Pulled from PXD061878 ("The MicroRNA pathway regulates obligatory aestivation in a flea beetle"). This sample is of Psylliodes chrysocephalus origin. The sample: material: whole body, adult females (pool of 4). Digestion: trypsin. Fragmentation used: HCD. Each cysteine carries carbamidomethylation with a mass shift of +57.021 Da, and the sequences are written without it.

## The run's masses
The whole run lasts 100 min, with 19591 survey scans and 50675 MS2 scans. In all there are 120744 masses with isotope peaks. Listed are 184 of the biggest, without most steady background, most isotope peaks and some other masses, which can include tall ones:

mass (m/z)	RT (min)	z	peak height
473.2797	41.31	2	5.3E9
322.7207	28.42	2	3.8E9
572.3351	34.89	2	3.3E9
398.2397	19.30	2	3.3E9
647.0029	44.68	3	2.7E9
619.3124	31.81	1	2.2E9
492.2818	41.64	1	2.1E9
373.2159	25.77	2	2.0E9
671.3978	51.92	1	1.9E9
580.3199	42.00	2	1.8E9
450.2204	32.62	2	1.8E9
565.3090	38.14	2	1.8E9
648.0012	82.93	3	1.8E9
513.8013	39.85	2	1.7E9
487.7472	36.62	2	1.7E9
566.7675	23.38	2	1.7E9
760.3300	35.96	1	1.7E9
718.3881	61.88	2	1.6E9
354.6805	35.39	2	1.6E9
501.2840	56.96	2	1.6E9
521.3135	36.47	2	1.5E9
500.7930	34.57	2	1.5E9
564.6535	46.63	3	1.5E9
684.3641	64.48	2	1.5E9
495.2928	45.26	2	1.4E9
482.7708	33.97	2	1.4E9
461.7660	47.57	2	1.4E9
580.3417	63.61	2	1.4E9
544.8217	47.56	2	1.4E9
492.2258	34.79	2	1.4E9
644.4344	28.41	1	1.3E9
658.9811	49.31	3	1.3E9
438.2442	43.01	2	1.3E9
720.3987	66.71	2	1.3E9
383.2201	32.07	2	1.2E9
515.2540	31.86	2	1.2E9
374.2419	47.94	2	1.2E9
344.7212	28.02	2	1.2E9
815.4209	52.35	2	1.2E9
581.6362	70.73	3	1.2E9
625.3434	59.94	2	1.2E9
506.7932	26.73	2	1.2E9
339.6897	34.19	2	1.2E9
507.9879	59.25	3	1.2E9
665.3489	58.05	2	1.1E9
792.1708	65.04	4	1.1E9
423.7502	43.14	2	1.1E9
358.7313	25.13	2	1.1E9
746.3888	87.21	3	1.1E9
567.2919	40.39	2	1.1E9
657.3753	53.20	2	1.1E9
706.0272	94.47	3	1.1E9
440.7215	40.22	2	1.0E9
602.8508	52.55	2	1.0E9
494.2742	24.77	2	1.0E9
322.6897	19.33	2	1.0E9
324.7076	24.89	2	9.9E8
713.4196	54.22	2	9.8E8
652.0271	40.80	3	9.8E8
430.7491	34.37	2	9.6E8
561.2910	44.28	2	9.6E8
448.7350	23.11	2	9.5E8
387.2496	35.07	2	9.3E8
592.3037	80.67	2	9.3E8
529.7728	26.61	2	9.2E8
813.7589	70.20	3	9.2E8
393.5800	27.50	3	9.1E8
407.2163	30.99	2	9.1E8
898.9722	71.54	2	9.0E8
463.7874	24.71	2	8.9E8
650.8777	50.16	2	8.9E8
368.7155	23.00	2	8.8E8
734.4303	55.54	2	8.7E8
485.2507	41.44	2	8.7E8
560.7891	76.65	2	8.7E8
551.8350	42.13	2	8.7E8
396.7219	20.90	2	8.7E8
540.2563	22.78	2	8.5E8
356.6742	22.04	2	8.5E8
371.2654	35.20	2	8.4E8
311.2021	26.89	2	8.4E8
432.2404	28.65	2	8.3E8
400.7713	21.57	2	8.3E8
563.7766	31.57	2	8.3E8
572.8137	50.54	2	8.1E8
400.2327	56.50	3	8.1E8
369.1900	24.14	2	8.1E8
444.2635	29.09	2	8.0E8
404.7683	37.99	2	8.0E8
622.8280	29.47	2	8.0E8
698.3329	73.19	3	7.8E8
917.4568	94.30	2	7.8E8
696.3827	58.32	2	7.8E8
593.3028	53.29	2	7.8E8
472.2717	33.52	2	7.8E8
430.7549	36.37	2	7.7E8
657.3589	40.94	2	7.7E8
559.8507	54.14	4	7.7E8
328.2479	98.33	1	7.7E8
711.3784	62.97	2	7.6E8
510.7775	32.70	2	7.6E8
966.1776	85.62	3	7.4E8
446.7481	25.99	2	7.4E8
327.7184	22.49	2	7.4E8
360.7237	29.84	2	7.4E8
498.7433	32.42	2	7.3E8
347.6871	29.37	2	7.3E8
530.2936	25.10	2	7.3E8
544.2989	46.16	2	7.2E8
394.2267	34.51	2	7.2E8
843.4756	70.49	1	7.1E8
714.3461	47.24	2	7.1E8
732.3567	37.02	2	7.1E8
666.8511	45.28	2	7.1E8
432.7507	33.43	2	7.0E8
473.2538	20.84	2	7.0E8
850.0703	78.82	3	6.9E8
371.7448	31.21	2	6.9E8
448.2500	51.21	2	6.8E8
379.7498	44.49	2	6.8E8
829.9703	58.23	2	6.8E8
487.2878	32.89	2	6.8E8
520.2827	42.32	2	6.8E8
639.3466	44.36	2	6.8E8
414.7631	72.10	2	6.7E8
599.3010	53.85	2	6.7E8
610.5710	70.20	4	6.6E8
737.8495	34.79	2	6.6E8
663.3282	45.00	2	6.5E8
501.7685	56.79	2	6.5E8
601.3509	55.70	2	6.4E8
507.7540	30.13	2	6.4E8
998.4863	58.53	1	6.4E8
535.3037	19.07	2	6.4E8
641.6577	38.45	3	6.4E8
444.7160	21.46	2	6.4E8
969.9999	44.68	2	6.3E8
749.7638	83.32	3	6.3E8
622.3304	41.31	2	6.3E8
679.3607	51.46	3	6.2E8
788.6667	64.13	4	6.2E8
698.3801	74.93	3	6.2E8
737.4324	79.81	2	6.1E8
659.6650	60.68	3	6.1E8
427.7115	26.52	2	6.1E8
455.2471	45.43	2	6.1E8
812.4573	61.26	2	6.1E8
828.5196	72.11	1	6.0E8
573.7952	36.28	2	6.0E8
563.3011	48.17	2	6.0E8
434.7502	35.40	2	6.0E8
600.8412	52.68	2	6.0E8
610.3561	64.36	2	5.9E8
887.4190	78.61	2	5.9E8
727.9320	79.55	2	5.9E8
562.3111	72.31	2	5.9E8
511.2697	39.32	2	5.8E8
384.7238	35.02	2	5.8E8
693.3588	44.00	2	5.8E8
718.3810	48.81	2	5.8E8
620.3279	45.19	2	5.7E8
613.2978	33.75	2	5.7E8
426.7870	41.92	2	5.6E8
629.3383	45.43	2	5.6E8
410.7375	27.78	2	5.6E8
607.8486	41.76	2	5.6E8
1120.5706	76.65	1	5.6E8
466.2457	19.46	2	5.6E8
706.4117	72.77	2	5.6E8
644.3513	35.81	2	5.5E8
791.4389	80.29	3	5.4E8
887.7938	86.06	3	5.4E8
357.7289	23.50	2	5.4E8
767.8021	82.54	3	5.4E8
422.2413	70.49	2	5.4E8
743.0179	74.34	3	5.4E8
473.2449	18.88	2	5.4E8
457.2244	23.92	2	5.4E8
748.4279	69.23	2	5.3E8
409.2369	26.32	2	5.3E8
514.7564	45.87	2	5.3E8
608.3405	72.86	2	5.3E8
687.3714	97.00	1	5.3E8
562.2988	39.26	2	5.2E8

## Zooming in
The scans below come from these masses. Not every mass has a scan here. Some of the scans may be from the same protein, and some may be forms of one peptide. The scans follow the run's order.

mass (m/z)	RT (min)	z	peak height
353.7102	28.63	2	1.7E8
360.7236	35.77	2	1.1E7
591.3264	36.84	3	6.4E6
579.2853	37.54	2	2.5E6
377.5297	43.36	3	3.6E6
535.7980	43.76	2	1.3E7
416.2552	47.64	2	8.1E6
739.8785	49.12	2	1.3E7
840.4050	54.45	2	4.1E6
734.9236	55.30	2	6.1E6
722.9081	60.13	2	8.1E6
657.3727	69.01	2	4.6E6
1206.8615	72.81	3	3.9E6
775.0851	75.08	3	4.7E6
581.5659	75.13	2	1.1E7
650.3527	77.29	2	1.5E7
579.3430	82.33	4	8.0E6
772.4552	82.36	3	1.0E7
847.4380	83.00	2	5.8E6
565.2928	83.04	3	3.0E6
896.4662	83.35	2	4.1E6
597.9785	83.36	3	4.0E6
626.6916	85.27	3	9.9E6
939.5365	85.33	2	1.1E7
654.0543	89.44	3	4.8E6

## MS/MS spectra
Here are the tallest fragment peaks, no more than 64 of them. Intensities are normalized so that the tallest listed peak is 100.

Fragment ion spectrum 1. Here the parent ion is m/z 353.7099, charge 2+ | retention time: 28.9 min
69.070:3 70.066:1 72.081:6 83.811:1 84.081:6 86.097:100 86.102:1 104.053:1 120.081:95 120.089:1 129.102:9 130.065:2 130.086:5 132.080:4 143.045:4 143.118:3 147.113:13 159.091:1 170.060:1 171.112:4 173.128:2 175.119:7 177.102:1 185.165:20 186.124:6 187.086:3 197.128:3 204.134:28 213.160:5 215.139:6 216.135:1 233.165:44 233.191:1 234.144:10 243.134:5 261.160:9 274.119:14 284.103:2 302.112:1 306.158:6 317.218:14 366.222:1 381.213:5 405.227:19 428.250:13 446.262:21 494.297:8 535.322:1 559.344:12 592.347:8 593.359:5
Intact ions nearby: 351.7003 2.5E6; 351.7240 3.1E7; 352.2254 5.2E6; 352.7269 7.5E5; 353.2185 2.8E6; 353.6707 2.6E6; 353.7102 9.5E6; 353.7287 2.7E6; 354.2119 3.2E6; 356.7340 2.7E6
Hits:
#1 KSSSIGK	40%
Protein: Uncharacterized protein (PSYICH_LOCUS2159, A0A9P0CKA8), if the peptide is right
Fragment ions:
- 84.081: imm. K-NH3
- 86.097: imm. L/I
- 129.102: y1-H2O
- 130.086: y1-NH3
- 147.113: y1
- 186.124: y2-H2O
- 187.086: b4-NH3++
- 204.134: y2
- 216.135: b2
- 317.218: y3

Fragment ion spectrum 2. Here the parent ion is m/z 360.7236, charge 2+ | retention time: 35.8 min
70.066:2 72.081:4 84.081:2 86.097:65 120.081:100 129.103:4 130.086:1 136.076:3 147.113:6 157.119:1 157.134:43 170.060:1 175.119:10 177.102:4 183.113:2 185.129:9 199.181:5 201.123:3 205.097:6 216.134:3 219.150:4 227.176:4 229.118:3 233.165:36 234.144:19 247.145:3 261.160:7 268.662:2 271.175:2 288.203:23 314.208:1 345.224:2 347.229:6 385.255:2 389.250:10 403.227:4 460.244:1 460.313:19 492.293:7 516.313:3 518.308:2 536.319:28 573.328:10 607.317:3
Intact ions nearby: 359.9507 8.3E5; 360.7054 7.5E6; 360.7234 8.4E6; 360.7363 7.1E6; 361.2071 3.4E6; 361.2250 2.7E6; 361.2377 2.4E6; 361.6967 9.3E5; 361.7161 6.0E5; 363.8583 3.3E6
Hits: unknown

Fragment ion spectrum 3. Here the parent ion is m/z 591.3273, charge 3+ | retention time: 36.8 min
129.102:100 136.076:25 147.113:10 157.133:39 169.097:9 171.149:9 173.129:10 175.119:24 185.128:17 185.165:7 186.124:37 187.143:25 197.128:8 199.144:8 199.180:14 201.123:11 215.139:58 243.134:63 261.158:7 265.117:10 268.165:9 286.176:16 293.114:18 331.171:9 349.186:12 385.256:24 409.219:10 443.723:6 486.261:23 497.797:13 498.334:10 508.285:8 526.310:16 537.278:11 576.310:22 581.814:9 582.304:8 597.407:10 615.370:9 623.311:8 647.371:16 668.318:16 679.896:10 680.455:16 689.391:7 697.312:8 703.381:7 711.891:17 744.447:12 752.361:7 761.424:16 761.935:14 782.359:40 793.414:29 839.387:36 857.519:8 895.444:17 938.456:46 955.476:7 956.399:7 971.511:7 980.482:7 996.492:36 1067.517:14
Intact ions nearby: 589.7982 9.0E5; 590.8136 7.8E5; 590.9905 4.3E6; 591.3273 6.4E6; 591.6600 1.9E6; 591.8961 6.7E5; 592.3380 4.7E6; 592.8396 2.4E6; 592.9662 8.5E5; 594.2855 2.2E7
Hits:
#1 GKYEIEGHIM[+15.9949]VLPIR with an M+1 precursor	99%
Protein: Protein takeout-like (PSYICH_LOCUS11218, A0A9P0CZE0)
Fragment ions:
- 136.076: imm. Y
- 169.097: b2-NH3
- 175.119: y1
- 186.124: b2
- 349.186: b3
- 385.256: y3
- 497.797: y8++
- 526.310: y9++
- 597.407: y5
- 615.370: y11-CH4SO++
- 647.371: y11++
- 679.896: y12-CH4SO++
- 703.381: y12-NH3++
- 711.891: y12++
- 744.447: y6
- 857.519: y7

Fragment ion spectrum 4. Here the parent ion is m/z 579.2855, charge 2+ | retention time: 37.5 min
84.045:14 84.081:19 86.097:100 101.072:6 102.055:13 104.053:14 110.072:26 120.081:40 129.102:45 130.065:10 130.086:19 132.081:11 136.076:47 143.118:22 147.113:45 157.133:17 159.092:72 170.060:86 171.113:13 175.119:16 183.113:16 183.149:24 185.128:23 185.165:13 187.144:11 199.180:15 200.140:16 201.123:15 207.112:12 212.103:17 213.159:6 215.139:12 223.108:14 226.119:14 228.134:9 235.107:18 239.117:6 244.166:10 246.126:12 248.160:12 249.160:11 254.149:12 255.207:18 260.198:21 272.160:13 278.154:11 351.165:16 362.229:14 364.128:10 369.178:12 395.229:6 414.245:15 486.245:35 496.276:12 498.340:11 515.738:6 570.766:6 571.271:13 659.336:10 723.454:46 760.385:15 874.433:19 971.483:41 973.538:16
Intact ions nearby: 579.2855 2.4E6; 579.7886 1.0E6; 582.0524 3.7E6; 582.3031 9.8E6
Hits:
#1 WPNTYTFTK	99%
Protein: Fatty acyl-CoA reductase (PSYICH_LOCUS8206, A0A9P0CW07)
Fragment ions:
- 84.081: imm. K-NH3
- 120.081: imm. F
- 129.102: y1-H2O
- 130.086: y1-NH3
- 136.076: imm. Y
- 147.113: y1
- 159.092: imm. W
- 248.160: y2
- 395.229: y3
- 486.245: y8++
- 496.276: y4
- 570.766: prec-NH3++
- 659.336: y5
- 760.385: y6
- 874.433: y7
- 971.483: y8

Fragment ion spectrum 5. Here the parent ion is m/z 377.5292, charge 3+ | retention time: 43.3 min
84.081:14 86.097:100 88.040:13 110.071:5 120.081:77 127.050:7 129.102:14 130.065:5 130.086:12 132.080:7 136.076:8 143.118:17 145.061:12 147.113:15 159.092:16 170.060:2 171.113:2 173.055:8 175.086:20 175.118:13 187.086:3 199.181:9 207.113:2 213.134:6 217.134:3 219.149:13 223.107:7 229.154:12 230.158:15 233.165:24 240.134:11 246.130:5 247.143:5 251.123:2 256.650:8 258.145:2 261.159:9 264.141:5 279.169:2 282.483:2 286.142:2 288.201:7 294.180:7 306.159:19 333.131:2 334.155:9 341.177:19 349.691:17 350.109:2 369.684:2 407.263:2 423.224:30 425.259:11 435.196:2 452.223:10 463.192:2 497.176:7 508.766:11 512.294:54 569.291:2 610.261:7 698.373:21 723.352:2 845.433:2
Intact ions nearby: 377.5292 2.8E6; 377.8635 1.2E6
Hits:
#1 DGLFWSHIR	99%
Protein: Ceramide transfer protein (PSYICH_LOCUS15446, A0A9P0DER6)
Fragment ions:
- 86.097: imm. L/I
- 88.040: a1
- 110.071: imm. H
- 120.081: imm. F
- 143.118: int(GL-CO)
- 145.061: a2
- 159.092: imm. W
- 171.113: int(GL)
- 173.055: b2
- 175.118: y1
- 213.134: y3++
- 233.165: int(LF-CO)
- 256.650: y4++
- 258.145: a3
- 261.159: int(LF)
- 282.483: y6+++
- 286.142: b3
- 288.201: y2
- 306.159: int(FW-CO)
- 334.155: int(FW)
- 341.177: y5-NH3++
- 349.691: y5++
- 423.224: y6++
- 425.259: y3
- 512.294: y4
- 698.373: y5
- 845.433: y6

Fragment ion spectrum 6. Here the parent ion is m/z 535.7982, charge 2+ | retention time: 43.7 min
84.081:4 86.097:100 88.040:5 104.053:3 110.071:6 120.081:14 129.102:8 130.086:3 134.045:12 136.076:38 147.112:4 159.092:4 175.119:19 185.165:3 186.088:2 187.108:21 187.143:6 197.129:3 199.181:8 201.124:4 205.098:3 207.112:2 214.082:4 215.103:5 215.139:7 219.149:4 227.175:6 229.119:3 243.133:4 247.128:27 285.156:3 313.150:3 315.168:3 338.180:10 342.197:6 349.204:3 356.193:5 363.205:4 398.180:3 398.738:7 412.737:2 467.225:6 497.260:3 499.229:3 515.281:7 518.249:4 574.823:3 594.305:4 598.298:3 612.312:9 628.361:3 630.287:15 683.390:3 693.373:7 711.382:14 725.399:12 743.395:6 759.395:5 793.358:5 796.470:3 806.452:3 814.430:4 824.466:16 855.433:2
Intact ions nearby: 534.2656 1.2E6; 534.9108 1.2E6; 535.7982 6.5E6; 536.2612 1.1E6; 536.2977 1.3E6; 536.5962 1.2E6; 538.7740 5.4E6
Hits:
#1 VPYHTLILD	98%
Protein: Protein takeout-like (PSYICH_LOCUS11218, A0A9P0CZE0)
Fragment ions:
- 86.097: imm. L/I
- 88.040: imm. D
- 110.071: imm. H
- 134.045: y1
- 136.076: imm. Y
- 187.143: int(TL-CO)
- 197.129: b2
- 199.181: int(LI-CO)
- 215.139: int(TL)
- 227.175: int(LI)
- 229.119: y2-H2O
- 247.128: y2
- 356.193: b6++
- 398.180: int(PYH)
- 412.737: b7++
- 499.229: int(PYHT)
- 598.298: b5
- 612.312: int(PYHTL)
- 683.390: a6
- 693.373: b6-H2O
- 711.382: b6
- 725.399: int(PYHTLI)
- 796.470: a7
- 806.452: b7-H2O
- 824.466: b7
Probable second peptide in the scan: KGESLLDAYYEYR/3 at m/z 536.26, with y1 175.119, b3 315.168, y2 338.180, y3 467.225, b5 515.281, y4 630.287, b7 743.395, b8 814.430

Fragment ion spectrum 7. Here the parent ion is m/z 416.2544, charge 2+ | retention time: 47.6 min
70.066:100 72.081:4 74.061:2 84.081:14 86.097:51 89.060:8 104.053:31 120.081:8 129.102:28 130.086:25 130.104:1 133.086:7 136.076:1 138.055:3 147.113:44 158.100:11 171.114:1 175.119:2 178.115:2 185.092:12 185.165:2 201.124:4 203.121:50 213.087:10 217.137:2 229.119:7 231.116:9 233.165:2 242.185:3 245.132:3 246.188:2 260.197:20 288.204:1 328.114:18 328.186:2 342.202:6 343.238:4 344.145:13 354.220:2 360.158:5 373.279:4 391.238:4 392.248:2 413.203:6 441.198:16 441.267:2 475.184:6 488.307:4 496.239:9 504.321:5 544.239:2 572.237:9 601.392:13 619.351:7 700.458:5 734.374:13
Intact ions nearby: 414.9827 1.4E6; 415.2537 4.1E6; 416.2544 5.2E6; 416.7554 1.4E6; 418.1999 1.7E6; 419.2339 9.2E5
Hits:
#1 MVIDILK	99%
Protein: isoleucine--tRNA ligase (PSYICH_LOCUS12270, A0A9P0GEB1)
Fragment ions:
- 72.081: imm. V
- 84.081: imm. K-NH3
- 86.097: imm. L/I
- 104.053: imm. M
- 129.102: y1-H2O
- 130.086: y1-NH3
- 147.113: y1
- 201.124: int(ID-CO)
- 203.121: a2
- 229.119: int(ID)
- 231.116: b2
- 242.185: y2-H2O
- 260.197: y2
- 328.186: int(VID)
- 342.202: int(IDI)
- 373.279: y3
- 488.307: y4
- 601.392: y5
- 700.458: y6

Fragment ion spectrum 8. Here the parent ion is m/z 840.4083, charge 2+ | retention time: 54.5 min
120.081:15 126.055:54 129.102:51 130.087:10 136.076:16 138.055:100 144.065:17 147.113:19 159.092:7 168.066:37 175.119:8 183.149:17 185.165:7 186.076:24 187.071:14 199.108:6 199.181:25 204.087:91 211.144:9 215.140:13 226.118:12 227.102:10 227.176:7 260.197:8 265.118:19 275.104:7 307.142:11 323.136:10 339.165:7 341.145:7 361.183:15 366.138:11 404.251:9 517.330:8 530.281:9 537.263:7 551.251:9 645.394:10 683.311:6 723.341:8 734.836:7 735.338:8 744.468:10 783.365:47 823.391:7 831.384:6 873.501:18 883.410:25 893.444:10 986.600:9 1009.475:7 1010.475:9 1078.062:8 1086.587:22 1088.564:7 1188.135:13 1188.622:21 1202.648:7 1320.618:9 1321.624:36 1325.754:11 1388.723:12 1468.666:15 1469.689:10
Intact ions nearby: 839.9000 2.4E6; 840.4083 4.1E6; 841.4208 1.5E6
Hits:
#1 LPPNCTIPNFAFCK with an M+1 precursor	99%
Protein: Arrestin C-terminal-like domain-containing protein (PSYICH_LOCUS11073, A0A9P0CZ55)
Fragment ions:
- 120.081: imm. F
- 129.102: y1-H2O
- 130.087: y1-NH3
- 147.113: y1
- 183.149: a2
- 211.144: b2
- 307.142: y2
- 683.311: b6
- 734.836: y12++
- 735.338: y12++ iso1
- 783.365: y13++
- 831.384: prec-NH3++
- 883.410: y7
- 893.444: b8
- 1468.666: y12

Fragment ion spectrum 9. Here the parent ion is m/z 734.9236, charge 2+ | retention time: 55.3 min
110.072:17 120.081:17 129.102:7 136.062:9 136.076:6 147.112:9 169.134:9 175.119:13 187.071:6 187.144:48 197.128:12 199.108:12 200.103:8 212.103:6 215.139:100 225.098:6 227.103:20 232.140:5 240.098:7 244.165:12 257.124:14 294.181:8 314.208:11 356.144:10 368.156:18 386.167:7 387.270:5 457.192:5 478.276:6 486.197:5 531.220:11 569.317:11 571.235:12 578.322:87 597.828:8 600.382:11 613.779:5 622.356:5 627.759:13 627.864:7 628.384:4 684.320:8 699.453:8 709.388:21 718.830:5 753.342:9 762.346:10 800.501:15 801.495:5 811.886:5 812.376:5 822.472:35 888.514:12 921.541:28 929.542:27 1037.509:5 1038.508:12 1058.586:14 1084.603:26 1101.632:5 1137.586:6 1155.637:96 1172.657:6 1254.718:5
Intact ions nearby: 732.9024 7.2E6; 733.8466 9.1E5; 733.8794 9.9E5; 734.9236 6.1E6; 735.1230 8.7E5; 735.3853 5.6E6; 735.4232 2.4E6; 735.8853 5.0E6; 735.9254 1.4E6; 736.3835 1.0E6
Hits:
#1 TLVPEETVNVLVR	99%
Protein: Arrestin C-terminal-like domain-containing protein (PSYICH_LOCUS11073, A0A9P0CZ55)
Fragment ions:
- 175.119: y1
- 187.144: a2
- 197.128: b2-H2O
- 199.108: int(PE-CO)
- 215.139: b2
- 227.103: int(PE)
- 314.208: b3
- 356.144: int(PEE)
- 387.270: y3
- 457.192: int(PEET)
- 569.317: y10-H2O++
- 578.322: y10++
- 600.382: y5
- 699.453: y6
- 800.501: y7
- 929.542: y8
- 1058.586: y9
- 1155.637: y10
Probable second peptide in the scan: EGAQYVLSNTLFK/2 at m/z 735.39, with y1 147.112, b2 187.071, y2 294.181, b4 386.167, y5 622.356, y6 709.388, y7 822.472, y8 921.541, y9 1084.603

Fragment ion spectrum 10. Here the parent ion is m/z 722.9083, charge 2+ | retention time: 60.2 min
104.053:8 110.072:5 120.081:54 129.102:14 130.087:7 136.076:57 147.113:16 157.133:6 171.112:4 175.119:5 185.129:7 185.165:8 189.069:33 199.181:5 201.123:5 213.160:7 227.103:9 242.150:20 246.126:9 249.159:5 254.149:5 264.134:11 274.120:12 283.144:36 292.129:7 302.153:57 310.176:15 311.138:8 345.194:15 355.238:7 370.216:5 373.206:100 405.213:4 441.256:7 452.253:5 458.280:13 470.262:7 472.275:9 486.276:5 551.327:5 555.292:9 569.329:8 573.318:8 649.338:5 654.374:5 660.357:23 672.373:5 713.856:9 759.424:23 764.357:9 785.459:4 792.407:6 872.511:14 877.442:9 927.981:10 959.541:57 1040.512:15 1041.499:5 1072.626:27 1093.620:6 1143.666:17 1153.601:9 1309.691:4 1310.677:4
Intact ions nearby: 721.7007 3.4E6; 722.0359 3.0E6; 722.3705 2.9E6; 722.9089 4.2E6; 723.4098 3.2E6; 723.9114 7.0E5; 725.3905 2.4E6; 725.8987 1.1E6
Hits: unidentified

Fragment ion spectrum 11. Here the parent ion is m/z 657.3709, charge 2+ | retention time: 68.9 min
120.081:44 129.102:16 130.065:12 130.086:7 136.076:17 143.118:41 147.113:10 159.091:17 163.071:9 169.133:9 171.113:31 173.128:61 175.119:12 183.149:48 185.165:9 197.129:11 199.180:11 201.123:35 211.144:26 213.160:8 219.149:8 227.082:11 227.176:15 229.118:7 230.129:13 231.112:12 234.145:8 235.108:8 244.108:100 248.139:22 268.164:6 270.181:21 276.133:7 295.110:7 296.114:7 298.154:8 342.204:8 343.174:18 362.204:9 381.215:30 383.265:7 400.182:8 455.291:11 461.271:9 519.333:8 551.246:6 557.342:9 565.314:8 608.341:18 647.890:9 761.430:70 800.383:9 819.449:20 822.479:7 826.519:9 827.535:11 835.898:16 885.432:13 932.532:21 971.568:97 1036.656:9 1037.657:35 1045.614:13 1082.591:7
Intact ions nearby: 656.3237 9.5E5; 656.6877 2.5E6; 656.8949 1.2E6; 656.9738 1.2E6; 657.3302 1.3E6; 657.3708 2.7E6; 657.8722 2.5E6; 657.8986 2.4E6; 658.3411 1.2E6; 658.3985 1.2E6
Hits:
#1 WGVPIPVLYNR	98%
Protein: isoleucine--tRNA ligase (PSYICH_LOCUS12270, A0A9P0GEB1)
Fragment ions:
- 136.076: imm. Y
- 159.091: imm. W
- 175.119: y1
- 244.108: b2
- 343.174: b3
- 381.215: y6++
- 565.314: y4
- 761.430: y6
- 971.568: y8

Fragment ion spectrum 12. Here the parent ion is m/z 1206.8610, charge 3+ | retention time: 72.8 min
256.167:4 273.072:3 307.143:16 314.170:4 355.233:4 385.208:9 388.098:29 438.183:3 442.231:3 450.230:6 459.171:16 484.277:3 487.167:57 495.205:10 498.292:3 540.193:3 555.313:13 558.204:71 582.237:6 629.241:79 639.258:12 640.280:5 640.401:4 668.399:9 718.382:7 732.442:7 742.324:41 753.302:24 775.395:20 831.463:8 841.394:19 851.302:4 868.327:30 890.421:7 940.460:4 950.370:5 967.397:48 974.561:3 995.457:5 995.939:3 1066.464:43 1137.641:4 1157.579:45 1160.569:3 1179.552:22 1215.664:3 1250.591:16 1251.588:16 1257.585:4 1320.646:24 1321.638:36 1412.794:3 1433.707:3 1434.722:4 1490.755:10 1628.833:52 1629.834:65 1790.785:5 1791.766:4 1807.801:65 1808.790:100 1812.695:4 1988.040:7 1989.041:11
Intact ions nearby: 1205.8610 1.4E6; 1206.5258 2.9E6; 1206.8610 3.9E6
Hits: none found

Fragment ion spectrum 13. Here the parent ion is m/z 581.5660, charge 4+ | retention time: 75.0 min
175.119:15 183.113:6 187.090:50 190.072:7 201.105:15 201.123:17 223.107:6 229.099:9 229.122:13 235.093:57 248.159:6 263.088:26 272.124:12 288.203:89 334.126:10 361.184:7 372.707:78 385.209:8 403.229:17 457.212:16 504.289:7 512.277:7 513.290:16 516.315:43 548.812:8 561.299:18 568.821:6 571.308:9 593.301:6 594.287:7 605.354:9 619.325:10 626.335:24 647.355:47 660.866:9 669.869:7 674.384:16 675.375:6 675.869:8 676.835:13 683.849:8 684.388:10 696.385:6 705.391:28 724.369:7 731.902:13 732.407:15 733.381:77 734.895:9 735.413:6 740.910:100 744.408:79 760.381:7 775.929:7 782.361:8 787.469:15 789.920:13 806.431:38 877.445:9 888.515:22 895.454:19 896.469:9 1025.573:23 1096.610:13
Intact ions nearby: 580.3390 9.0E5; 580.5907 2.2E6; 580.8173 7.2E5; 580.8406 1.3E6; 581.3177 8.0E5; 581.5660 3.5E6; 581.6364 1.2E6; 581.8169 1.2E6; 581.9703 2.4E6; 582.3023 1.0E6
Hits:
#1 IDIDHSTIKLDVDIPMLDLR with an M+1 precursor	99%
Protein: Protein takeout-like (PSYICH_LOCUS11218, A0A9P0CZE0)
Fragment ions:
- 175.119: y1
- 201.105: int(PM-CO)
- 201.123: a2
- 229.099: int(PM)
- 229.122: b2
- 288.203: y2
- 372.707: y6++
- 403.229: y3
- 457.212: int(DIPM)
- 512.277: b9++
- 516.315: y4
- 568.821: b10++
- 594.287: b5
- 626.335: b11++
- 647.355: y5
- 675.869: b12++
- 705.391: y12-H2O++
- 724.369: b13-H2O++
- 733.381: b13++
- 744.408: y6
- 782.361: b7
- 789.920: b14++
- 877.445: b8-H2O
- 895.454: b8

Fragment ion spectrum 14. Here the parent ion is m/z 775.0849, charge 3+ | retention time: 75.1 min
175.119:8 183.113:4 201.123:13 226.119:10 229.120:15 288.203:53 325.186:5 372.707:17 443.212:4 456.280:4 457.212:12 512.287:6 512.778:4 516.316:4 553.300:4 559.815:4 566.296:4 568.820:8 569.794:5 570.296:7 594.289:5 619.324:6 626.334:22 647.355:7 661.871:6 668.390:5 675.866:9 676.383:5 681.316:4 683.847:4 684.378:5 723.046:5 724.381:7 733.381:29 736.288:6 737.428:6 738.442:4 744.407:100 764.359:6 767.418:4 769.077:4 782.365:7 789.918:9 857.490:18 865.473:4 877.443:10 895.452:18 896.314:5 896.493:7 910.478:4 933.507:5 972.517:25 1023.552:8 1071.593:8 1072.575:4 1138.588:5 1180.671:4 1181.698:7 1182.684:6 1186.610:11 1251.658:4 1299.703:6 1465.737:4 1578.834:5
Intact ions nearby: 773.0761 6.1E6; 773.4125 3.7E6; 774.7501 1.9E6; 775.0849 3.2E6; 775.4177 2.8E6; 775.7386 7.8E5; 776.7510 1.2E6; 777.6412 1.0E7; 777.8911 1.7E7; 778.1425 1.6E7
Hits:
#1 IDIDHSTIKLDVDIPMLDLR with an M+1 precursor	99%
Protein: Protein takeout-like (PSYICH_LOCUS11218, A0A9P0CZE0)
Fragment ions:
- 175.119: y1
- 201.123: a2
- 229.120: b2
- 288.203: y2
- 372.707: y6++
- 443.212: int(LDVD)
- 456.280: int(KLDV)
- 457.212: int(DIPM)
- 516.316: y4
- 559.815: b10-H2O++
- 566.296: a5
- 568.820: b10++
- 570.296: int(PMLDL)
- 594.289: b5
- 626.334: b11++
- 647.355: y5
- 675.866: b12++
- 681.316: b6
- 724.381: b13-H2O++
- 733.381: b13++
- 744.407: y6
- 764.359: b7-H2O
- 769.077: prec-NH3+++
- 782.365: b7
- 789.918: b14++
- 857.490: y7
- 877.443: b8-H2O
- 895.452: b8
- 933.507: y16++
- 972.517: y8
- 1023.552: b9
- 1071.593: y9
- 1186.610: y10
- 1251.658: b11
- 1299.703: y11
- 1465.737: b13
- 1578.834: b14

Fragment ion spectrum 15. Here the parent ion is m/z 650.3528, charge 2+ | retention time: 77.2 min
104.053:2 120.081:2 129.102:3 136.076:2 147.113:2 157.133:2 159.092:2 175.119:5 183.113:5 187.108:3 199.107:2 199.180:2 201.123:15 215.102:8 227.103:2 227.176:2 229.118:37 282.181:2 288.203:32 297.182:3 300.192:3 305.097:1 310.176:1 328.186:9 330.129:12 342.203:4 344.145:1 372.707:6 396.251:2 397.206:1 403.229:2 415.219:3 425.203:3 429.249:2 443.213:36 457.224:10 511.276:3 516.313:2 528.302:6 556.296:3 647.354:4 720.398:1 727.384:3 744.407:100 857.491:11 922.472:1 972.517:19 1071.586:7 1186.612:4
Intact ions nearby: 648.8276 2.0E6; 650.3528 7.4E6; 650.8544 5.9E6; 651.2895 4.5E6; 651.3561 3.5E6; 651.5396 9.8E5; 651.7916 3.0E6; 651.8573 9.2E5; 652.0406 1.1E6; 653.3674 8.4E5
Hits:
#1 LDVDIPMLDLR	99%
Protein: Protein takeout-like (PSYICH_LOCUS11218, A0A9P0CZE0)
Fragment ions:
- 104.053: imm. M
- 175.119: y1
- 187.108: int(DV-CO)
- 201.123: a2
- 215.102: int(DV)
- 229.118: b2
- 288.203: y2
- 300.192: a3
- 310.176: b3-H2O
- 328.186: b3
- 330.129: int(DVD)
- 342.203: int(LDL)
- 372.707: y6++
- 403.229: y3
- 415.219: a4
- 425.203: b4-H2O
- 429.249: y7++
- 443.213: b4
- 516.313: y4
- 528.302: a5
- 556.296: b5
- 647.354: y5
- 727.384: y6-NH3
- 744.407: y6
- 857.491: y7
- 972.517: y8
- 1071.586: y9
- 1186.612: y10

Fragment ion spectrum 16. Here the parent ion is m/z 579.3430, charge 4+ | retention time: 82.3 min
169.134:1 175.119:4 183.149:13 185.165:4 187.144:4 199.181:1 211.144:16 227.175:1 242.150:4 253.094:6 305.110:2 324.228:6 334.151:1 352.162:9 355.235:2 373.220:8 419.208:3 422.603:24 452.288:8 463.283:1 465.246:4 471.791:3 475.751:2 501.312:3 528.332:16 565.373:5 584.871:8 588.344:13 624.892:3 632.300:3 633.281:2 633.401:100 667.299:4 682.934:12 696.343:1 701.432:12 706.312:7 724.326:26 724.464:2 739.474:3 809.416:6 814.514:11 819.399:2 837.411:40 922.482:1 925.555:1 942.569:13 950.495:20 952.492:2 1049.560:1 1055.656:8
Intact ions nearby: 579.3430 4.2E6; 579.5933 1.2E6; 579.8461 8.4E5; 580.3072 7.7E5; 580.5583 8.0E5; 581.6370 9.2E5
Hits:
#1 DHVLDSGILVPLLQILSKPTR	99%
Protein: Importin subunit alpha (PSYICH_LOCUS14783, A0A9P0GI08)
Fragment ions:
- 175.119: y1
- 183.149: int(PL-CO)
- 199.181: int(IL-CO)
- 211.144: int(PL)
- 227.175: int(IL)
- 242.150: int(LQ)
- 253.094: b2
- 324.228: int(PLL)
- 334.151: b6++
- 352.162: b3
- 355.235: int(LLQ)
- 373.220: y3
- 419.208: b8++
- 422.603: y11+++
- 452.288: int(PLLQ)
- 463.283: y8-NH3++
- 465.246: b4
- 471.791: y8++
- 475.751: b9++
- 501.312: y4
- 528.332: y9++
- 565.373: int(PLLQI)
- 584.871: y10++
- 588.344: y5
- 624.892: y11-NH3++
- 633.401: y11++
- 667.299: b6
- 682.934: y12++
- 701.432: y6
- 706.312: b7-H2O
- 724.326: b7
- 739.474: y13++
- 809.416: a8
- 814.514: y7
- 819.399: b8-H2O
- 837.411: b8
- 925.555: y17++
- 942.569: y8
- 950.495: b9
- 1049.560: b10
- 1055.656: y9

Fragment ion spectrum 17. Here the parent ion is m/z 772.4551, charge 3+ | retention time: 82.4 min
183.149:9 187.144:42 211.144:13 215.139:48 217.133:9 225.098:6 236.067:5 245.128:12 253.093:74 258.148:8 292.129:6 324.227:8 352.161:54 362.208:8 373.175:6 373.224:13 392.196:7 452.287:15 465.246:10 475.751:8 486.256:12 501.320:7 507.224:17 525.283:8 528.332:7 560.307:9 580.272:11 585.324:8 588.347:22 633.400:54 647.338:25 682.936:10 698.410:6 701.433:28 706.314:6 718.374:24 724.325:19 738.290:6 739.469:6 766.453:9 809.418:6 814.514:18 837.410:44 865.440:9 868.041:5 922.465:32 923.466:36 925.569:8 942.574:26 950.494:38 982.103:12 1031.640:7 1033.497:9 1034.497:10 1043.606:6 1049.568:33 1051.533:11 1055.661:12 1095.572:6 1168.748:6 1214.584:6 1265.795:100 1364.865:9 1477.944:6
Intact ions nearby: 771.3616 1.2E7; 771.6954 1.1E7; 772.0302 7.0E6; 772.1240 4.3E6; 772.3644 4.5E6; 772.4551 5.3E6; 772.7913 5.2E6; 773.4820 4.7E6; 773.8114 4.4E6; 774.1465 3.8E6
Hits:
#1 DHVLDSGILVPLLQILSKPTR with an M+1 precursor	99%
Protein: Importin subunit alpha (PSYICH_LOCUS14783, A0A9P0GI08)
Fragment ions:
- 183.149: int(PL-CO)
- 211.144: int(PL)
- 225.098: a2
- 253.093: b2
- 324.227: int(PLL)
- 352.161: b3
- 373.175: int(LDSG)
- 373.224: y3
- 452.287: int(PLLQ)
- 465.246: b4
- 475.751: b9++
- 501.320: y4
- 525.283: b10++
- 528.332: y9++
- 580.272: b5
- 588.347: y5
- 633.400: y11++
- 682.936: y12++
- 701.433: y6
- 706.314: b7-H2O
- 724.325: b7
- 766.453: prec-NH3+++
- 809.418: a8
- 814.514: y7
- 837.410: b8
- 868.041: y16++
- 942.574: y8
- 950.494: b9
- 982.103: y18++
- 1031.640: y19++
- 1049.568: b10
- 1055.661: y9
- 1168.748: y10
- 1265.795: y11
- 1364.865: y12
- 1477.944: y13

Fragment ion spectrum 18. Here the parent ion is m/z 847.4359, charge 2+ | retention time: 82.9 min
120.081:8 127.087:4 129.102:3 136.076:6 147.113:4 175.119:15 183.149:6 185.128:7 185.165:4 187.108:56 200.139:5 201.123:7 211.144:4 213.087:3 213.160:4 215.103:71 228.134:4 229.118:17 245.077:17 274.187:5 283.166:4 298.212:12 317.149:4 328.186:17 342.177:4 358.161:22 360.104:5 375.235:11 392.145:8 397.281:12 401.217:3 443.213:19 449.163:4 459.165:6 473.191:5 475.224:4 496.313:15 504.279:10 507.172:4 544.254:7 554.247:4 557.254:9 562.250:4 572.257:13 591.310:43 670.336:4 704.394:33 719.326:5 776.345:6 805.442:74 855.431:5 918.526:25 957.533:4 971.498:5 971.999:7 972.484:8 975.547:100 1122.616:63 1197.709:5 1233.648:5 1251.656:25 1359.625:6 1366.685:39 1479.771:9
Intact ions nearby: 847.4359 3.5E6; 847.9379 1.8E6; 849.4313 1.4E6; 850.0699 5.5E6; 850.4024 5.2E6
Hits:
#1 DVLDEFGLTISETVR	99%
Protein: Protein takeout-like (PSYICH_LOCUS11218, A0A9P0CZE0)
Fragment ions:
- 120.081: imm. F
- 175.119: y1
- 185.165: int(VL-CO)
- 187.108: a2
- 201.123: int(IS)
- 213.160: int(VL)
- 215.103: b2
- 229.118: int(LD)
- 245.077: int(DE)
- 274.187: y2
- 328.186: b3
- 358.161: int(LDE)
- 375.235: y3
- 392.145: int(DEF)
- 443.213: b4
- 504.279: y4
- 554.247: b5-H2O
- 572.257: b5
- 591.310: y5
- 704.394: y6
- 719.326: b6
- 776.345: b7
- 805.442: y7
- 918.526: y8
- 957.533: y9-H2O
- 975.547: y9
- 1122.616: y10
- 1233.648: y11-H2O
- 1251.656: y11
- 1366.685: y12
- 1479.771: y13

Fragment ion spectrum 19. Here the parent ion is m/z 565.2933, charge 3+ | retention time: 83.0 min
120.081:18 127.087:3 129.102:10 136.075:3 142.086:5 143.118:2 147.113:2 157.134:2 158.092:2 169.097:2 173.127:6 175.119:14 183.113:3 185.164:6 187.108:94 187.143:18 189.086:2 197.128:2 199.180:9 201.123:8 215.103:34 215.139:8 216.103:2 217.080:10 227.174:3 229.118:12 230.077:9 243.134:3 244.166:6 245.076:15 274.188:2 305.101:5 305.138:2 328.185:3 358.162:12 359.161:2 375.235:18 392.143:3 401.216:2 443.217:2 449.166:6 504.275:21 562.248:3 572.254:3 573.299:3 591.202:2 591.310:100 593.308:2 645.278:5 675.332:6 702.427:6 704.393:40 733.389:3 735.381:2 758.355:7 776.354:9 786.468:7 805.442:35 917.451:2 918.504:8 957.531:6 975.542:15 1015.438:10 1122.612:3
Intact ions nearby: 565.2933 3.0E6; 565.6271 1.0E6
Same neutral mass as scan 18, in a different charge state and at about the same time. The peaks in common include that scan's y2, y3, y4, y5, y6, y7, y9 and y10.
Hits:
#1 DVLDEFGLTISETVR	99%
Protein: Protein takeout-like (PSYICH_LOCUS11218, A0A9P0CZE0)
Fragment ions:
- 120.081: imm. F
- 158.092: y1-NH3
- 173.127: int(IS-CO)
- 175.119: y1
- 183.113: int(IS-H2O)
- 187.108: a2
- 187.143: int(LT-CO)
- 189.086: int(SE-CO)
- 197.128: int(LT-H2O)
- 201.123: int(IS)
- 215.103: b2
- 215.139: int(LT)
- 216.103: b2 iso1
- 217.080: int(SE)
- 229.118: int(LD)
- 245.076: int(DE)
- 274.188: y2
- 328.185: b3
- 358.162: int(LDE)
- 375.235: y3
- 392.143: int(DEF)
- 443.217: b4
- 449.166: int(DEFG)
- 504.275: y4
- 572.254: b5
- 573.299: y5-H2O
- 591.310: y5
- 675.332: y12-NH3++
- 704.393: y6
- 776.354: b7
- 805.442: y7
- 957.531: y9-H2O
- 975.542: y9
- 1122.612: y10

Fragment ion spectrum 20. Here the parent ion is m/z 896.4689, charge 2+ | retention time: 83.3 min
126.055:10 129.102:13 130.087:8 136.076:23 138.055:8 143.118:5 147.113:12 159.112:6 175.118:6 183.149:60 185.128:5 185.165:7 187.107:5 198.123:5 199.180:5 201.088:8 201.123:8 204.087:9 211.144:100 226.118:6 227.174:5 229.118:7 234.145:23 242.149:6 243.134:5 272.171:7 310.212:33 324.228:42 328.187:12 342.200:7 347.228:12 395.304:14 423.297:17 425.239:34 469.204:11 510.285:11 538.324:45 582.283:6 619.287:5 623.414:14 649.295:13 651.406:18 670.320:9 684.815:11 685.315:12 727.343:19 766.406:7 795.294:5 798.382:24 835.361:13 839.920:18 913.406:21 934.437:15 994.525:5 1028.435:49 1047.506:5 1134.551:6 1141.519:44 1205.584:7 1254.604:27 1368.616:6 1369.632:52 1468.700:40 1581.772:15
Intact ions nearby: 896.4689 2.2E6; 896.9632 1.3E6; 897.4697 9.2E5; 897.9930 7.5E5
Hits:
#1 LPIVDLLDDAGCYLSK	90%
Protein: isoleucine--tRNA ligase (PSYICH_LOCUS12270, A0A9P0GEB1)
Fragment ions:
- 129.102: y1-H2O
- 130.087: y1-NH3
- 136.076: imm. Y
- 147.113: y1
- 183.149: a2
- 199.180: int(LL-CO)
- 201.123: int(LS)
- 211.144: b2
- 227.174: int(LL)
- 229.118: int(DL)
- 234.145: y2
- 310.212: int(PIV)
- 324.228: b3
- 328.187: int(IVD)
- 342.200: int(DLL)
- 347.228: y3
- 395.304: a4
- 423.297: b4
- 425.239: int(PIVD)
- 538.324: b5
- 619.287: y11-NH3++
- 623.414: a6
- 651.406: b6
- 670.320: y5
- 685.315: y12++
- 727.343: y6
- 798.382: y7
- 839.920: y15++
- 913.406: y8
- 1028.435: y9
- 1141.519: y10
- 1254.604: y11
- 1369.632: y12
- 1468.700: y13
- 1581.772: y14

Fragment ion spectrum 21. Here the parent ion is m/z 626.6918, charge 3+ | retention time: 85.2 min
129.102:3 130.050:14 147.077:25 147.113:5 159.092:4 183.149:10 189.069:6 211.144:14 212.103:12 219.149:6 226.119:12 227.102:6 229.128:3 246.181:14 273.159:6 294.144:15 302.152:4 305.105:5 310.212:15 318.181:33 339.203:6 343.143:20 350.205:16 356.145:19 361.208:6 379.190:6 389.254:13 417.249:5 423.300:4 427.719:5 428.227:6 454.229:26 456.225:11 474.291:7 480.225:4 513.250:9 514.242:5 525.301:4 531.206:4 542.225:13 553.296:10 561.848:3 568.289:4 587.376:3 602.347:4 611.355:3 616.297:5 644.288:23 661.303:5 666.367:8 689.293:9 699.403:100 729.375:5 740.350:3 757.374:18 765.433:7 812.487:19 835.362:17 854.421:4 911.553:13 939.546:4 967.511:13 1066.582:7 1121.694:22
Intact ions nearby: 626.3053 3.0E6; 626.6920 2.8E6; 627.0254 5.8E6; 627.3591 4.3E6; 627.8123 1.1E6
Hits:
#1 MGIPNMLPLVIPQIDVK	99%
Protein: Protein takeout-like (PSYICH_LOCUS11218, A0A9P0CZE0)
Fragment ions:
- 129.102: y1-H2O
- 147.113: y1
- 183.149: int(IP-CO)
- 189.069: b2
- 211.144: int(IP)
- 212.103: int(PN)
- 226.119: int(PQ)
- 246.181: y2
- 302.152: b3
- 310.212: int(PLV)
- 339.203: int(IPQ)
- 343.143: int(PNM)
- 350.205: y6++
- 361.208: y3
- 454.229: int(PQID)
- 456.225: int(IPNM)
- 474.291: y4
- 513.250: b5
- 553.296: int(PQIDV)
- 602.347: y5
- 616.297: a6
- 644.288: b6
- 666.367: int(PNMLPL)
- 699.403: y6
- 729.375: a7
- 740.350: b7-NH3
- 757.374: b7
- 812.487: y7
- 854.421: b8
- 911.553: y8
- 967.511: b9
- 1066.582: b10
- 1121.694: y10

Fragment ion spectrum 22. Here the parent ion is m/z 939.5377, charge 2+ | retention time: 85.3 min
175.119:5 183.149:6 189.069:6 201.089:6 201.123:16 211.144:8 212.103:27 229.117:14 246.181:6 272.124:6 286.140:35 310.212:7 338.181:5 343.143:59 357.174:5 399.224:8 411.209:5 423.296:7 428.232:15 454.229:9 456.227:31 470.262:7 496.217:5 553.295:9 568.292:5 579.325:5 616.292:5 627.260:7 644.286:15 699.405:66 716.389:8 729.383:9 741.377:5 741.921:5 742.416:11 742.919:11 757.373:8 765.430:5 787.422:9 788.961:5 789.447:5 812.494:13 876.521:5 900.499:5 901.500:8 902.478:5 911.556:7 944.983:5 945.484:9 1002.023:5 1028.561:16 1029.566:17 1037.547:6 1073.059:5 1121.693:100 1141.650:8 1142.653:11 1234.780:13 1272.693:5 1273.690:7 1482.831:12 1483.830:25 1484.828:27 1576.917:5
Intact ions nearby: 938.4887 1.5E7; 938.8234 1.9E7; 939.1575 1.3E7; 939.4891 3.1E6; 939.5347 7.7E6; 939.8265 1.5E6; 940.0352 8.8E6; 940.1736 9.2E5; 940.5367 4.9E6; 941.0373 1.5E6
Same neutral mass as scan 21, in a different charge state and at about the same time. Recurring here: scan 21's b2, b6, b7, y2, y6, y7, y8 and y10.
Hits:
#1 MGIPNMLPLVIPQIDVK	99%
Protein: Protein takeout-like (PSYICH_LOCUS11218, A0A9P0CZE0)
Fragment ions:
- 189.069: b2
- 246.181: y2
- 310.212: int(PLV)
- 343.143: int(PNM)
- 357.174: int(QID)
- 423.296: int(LPLV)
- 454.229: int(PQID)
- 456.227: int(IPNM)
- 496.217: b5-NH3
- 553.295: int(PQIDV)
- 616.292: a6
- 627.260: b6-NH3
- 644.286: b6
- 699.405: y6
- 729.383: a7
- 757.373: b7
- 788.961: y14++
- 812.494: y7
- 911.556: y8
- 1121.693: y10
- 1234.780: y11
- 1576.917: y14
Probable second peptide in the scan: DLGLAEAAALSCGTPLMLGALAHQIYR/3 at m/z 938.15, with y1 175.119, b2 229.117, b3 286.140, y2 338.181, b4 399.224, b5 470.262, y4 579.325, y5 716.389, b8 741.377, y6 787.422, y7 900.499, y9 1028.561, y10 1141.650, y11 1272.693, y13 1482.831

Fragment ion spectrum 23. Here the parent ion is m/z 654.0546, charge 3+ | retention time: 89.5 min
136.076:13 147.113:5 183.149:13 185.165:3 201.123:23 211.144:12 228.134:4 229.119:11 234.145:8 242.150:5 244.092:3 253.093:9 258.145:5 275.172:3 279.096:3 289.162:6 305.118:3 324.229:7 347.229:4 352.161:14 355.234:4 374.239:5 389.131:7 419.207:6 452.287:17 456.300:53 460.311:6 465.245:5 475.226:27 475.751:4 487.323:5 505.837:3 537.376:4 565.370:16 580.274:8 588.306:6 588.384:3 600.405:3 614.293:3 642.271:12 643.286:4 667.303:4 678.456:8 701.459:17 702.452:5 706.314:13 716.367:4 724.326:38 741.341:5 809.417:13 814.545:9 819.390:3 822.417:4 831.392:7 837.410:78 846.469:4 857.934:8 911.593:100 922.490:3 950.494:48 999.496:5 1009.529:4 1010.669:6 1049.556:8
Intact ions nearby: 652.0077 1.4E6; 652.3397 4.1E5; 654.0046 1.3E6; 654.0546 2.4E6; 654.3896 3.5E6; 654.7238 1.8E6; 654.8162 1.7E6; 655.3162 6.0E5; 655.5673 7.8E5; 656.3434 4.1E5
Relative to scan 16, this peptide measures about 354.20 Da lighter. The peaks in common include that scan's b4, b6, b7, b8, b8++, b9, b9++ and b10. Moved by the same mass: that scan's y4 to 147.113 (y1 here), y5 to 234.145 (y2 here), y6 to 347.229 (y3 here), y7 to 460.311 (y4 here), y9 to 701.459 (y6 here).
Hits:
#1 DHVLDSGILVPLLQILSK	99%
Protein: Importin subunit alpha (PSYICH_LOCUS14783, A0A9P0GI08)
Fragment ions:
- 147.113: y1
- 183.149: int(PL-CO)
- 201.123: int(LS)
- 211.144: int(PL)
- 229.119: int(LD)
- 234.145: y2
- 242.150: int(LQ)
- 253.093: b2
- 258.145: int(SGI)
- 324.229: int(PLL)
- 347.229: y3
- 352.161: b3
- 355.234: int(LLQ)
- 419.207: b8++
- 452.287: int(PLLQ)
- 456.300: y8++
- 460.311: y4
- 465.245: b4
- 475.751: b9++
- 505.837: y9++
- 565.370: int(PLLQI)
- 580.274: b5
- 667.303: b6
- 678.456: int(PLLQIL)
- 701.459: y6
- 706.314: b7-H2O
- 724.326: b7
- 809.417: a8
- 814.545: y7
- 837.410: b8
- 911.593: y8
- 950.494: b9
- 1010.669: y9
- 1049.556: b10

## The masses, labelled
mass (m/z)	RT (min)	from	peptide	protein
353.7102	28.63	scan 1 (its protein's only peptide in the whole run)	KSSSIGK (only a guess)	Uncharacterized protein (A0A9P0CKA8), if the peptide is right (rests on one peptide)
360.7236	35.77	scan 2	unknown	-
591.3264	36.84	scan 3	GKYEIEGHIM[+15.9949]VLPIR with an M+1 precursor	Protein takeout-like (A0A9P0CZE0)
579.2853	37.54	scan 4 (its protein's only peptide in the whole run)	WPNTYTFTK	Fatty acyl-CoA reductase (A0A9P0CW07) (rests on one peptide)
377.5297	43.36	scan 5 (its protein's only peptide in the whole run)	DGLFWSHIR	Ceramide transfer protein (A0A9P0DER6) (rests on one peptide)
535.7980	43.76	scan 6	VPYHTLILD	Protein takeout-like (A0A9P0CZE0)
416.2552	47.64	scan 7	MVIDILK	isoleucine--tRNA ligase (A0A9P0GEB1)
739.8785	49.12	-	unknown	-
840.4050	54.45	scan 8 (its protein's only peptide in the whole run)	LPPNCTIPNFAFCK with an M+1 precursor	Arrestin C-terminal-like domain-containing protein (A0A9P0CZ55) (rests on one peptide)
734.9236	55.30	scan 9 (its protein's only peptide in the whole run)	TLVPEETVNVLVR	Arrestin C-terminal-like domain-containing protein (A0A9P0CZ55) (rests on one peptide)
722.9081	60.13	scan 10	unknown	-
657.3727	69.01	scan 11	WGVPIPVLYNR	isoleucine--tRNA ligase (A0A9P0GEB1)
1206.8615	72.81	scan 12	unknown	-
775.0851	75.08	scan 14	IDIDHSTIKLDVDIPMLDLR with an M+1 precursor	Protein takeout-like (A0A9P0CZE0)
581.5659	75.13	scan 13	IDIDHSTIKLDVDIPMLDLR with an M+1 precursor	Protein takeout-like (A0A9P0CZE0)
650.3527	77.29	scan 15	LDVDIPMLDLR	Protein takeout-like (A0A9P0CZE0)
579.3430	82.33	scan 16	DHVLDSGILVPLLQILSKPTR	Importin subunit alpha (A0A9P0GI08)
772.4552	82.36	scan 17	DHVLDSGILVPLLQILSKPTR with an M+1 precursor	Importin subunit alpha (A0A9P0GI08)
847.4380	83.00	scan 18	DVLDEFGLTISETVR	Protein takeout-like (A0A9P0CZE0)
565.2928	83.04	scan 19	DVLDEFGLTISETVR	Protein takeout-like (A0A9P0CZE0)
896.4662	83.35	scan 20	LPIVDLLDDAGCYLSK	isoleucine--tRNA ligase (A0A9P0GEB1)
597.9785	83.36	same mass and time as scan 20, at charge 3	LPIVDLLDDAGCYLSK	isoleucine--tRNA ligase (A0A9P0GEB1)
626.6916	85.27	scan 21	MGIPNMLPLVIPQIDVK	Protein takeout-like (A0A9P0CZE0)
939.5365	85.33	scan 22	MGIPNMLPLVIPQIDVK	Protein takeout-like (A0A9P0CZE0)
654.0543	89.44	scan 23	DHVLDSGILVPLLQILSK	Importin subunit alpha (A0A9P0GI08)

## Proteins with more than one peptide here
- Scans 3, 6, 13, 14, 15, 18, 19, 21 and 22: 6 peptides of Protein takeout-like (PSYICH_LOCUS11218, A0A9P0CZE0). These scans cover residues 76-92, 119-153, 227-241 and 255-263 of its 263 residues.
- Scans 7, 11 and 20: 3 peptides of isoleucine--tRNA ligase (PSYICH_LOCUS12270, A0A9P0GEB1). These scans cover residues 372-387, 404-410 and 494-504 of its 952 residues.
- Scans 8 and 9: 2 peptides of Arrestin C-terminal-like domain-containing protein (PSYICH_LOCUS11073, A0A9P0CZ55). These scans cover residues 193-205 and 264-277 of its 433 residues.
- Scans 16, 17 and 23: 2 peptides of Importin subunit alpha (PSYICH_LOCUS14783, A0A9P0GI08). These scans cover residues 193-213 of its 526 residues.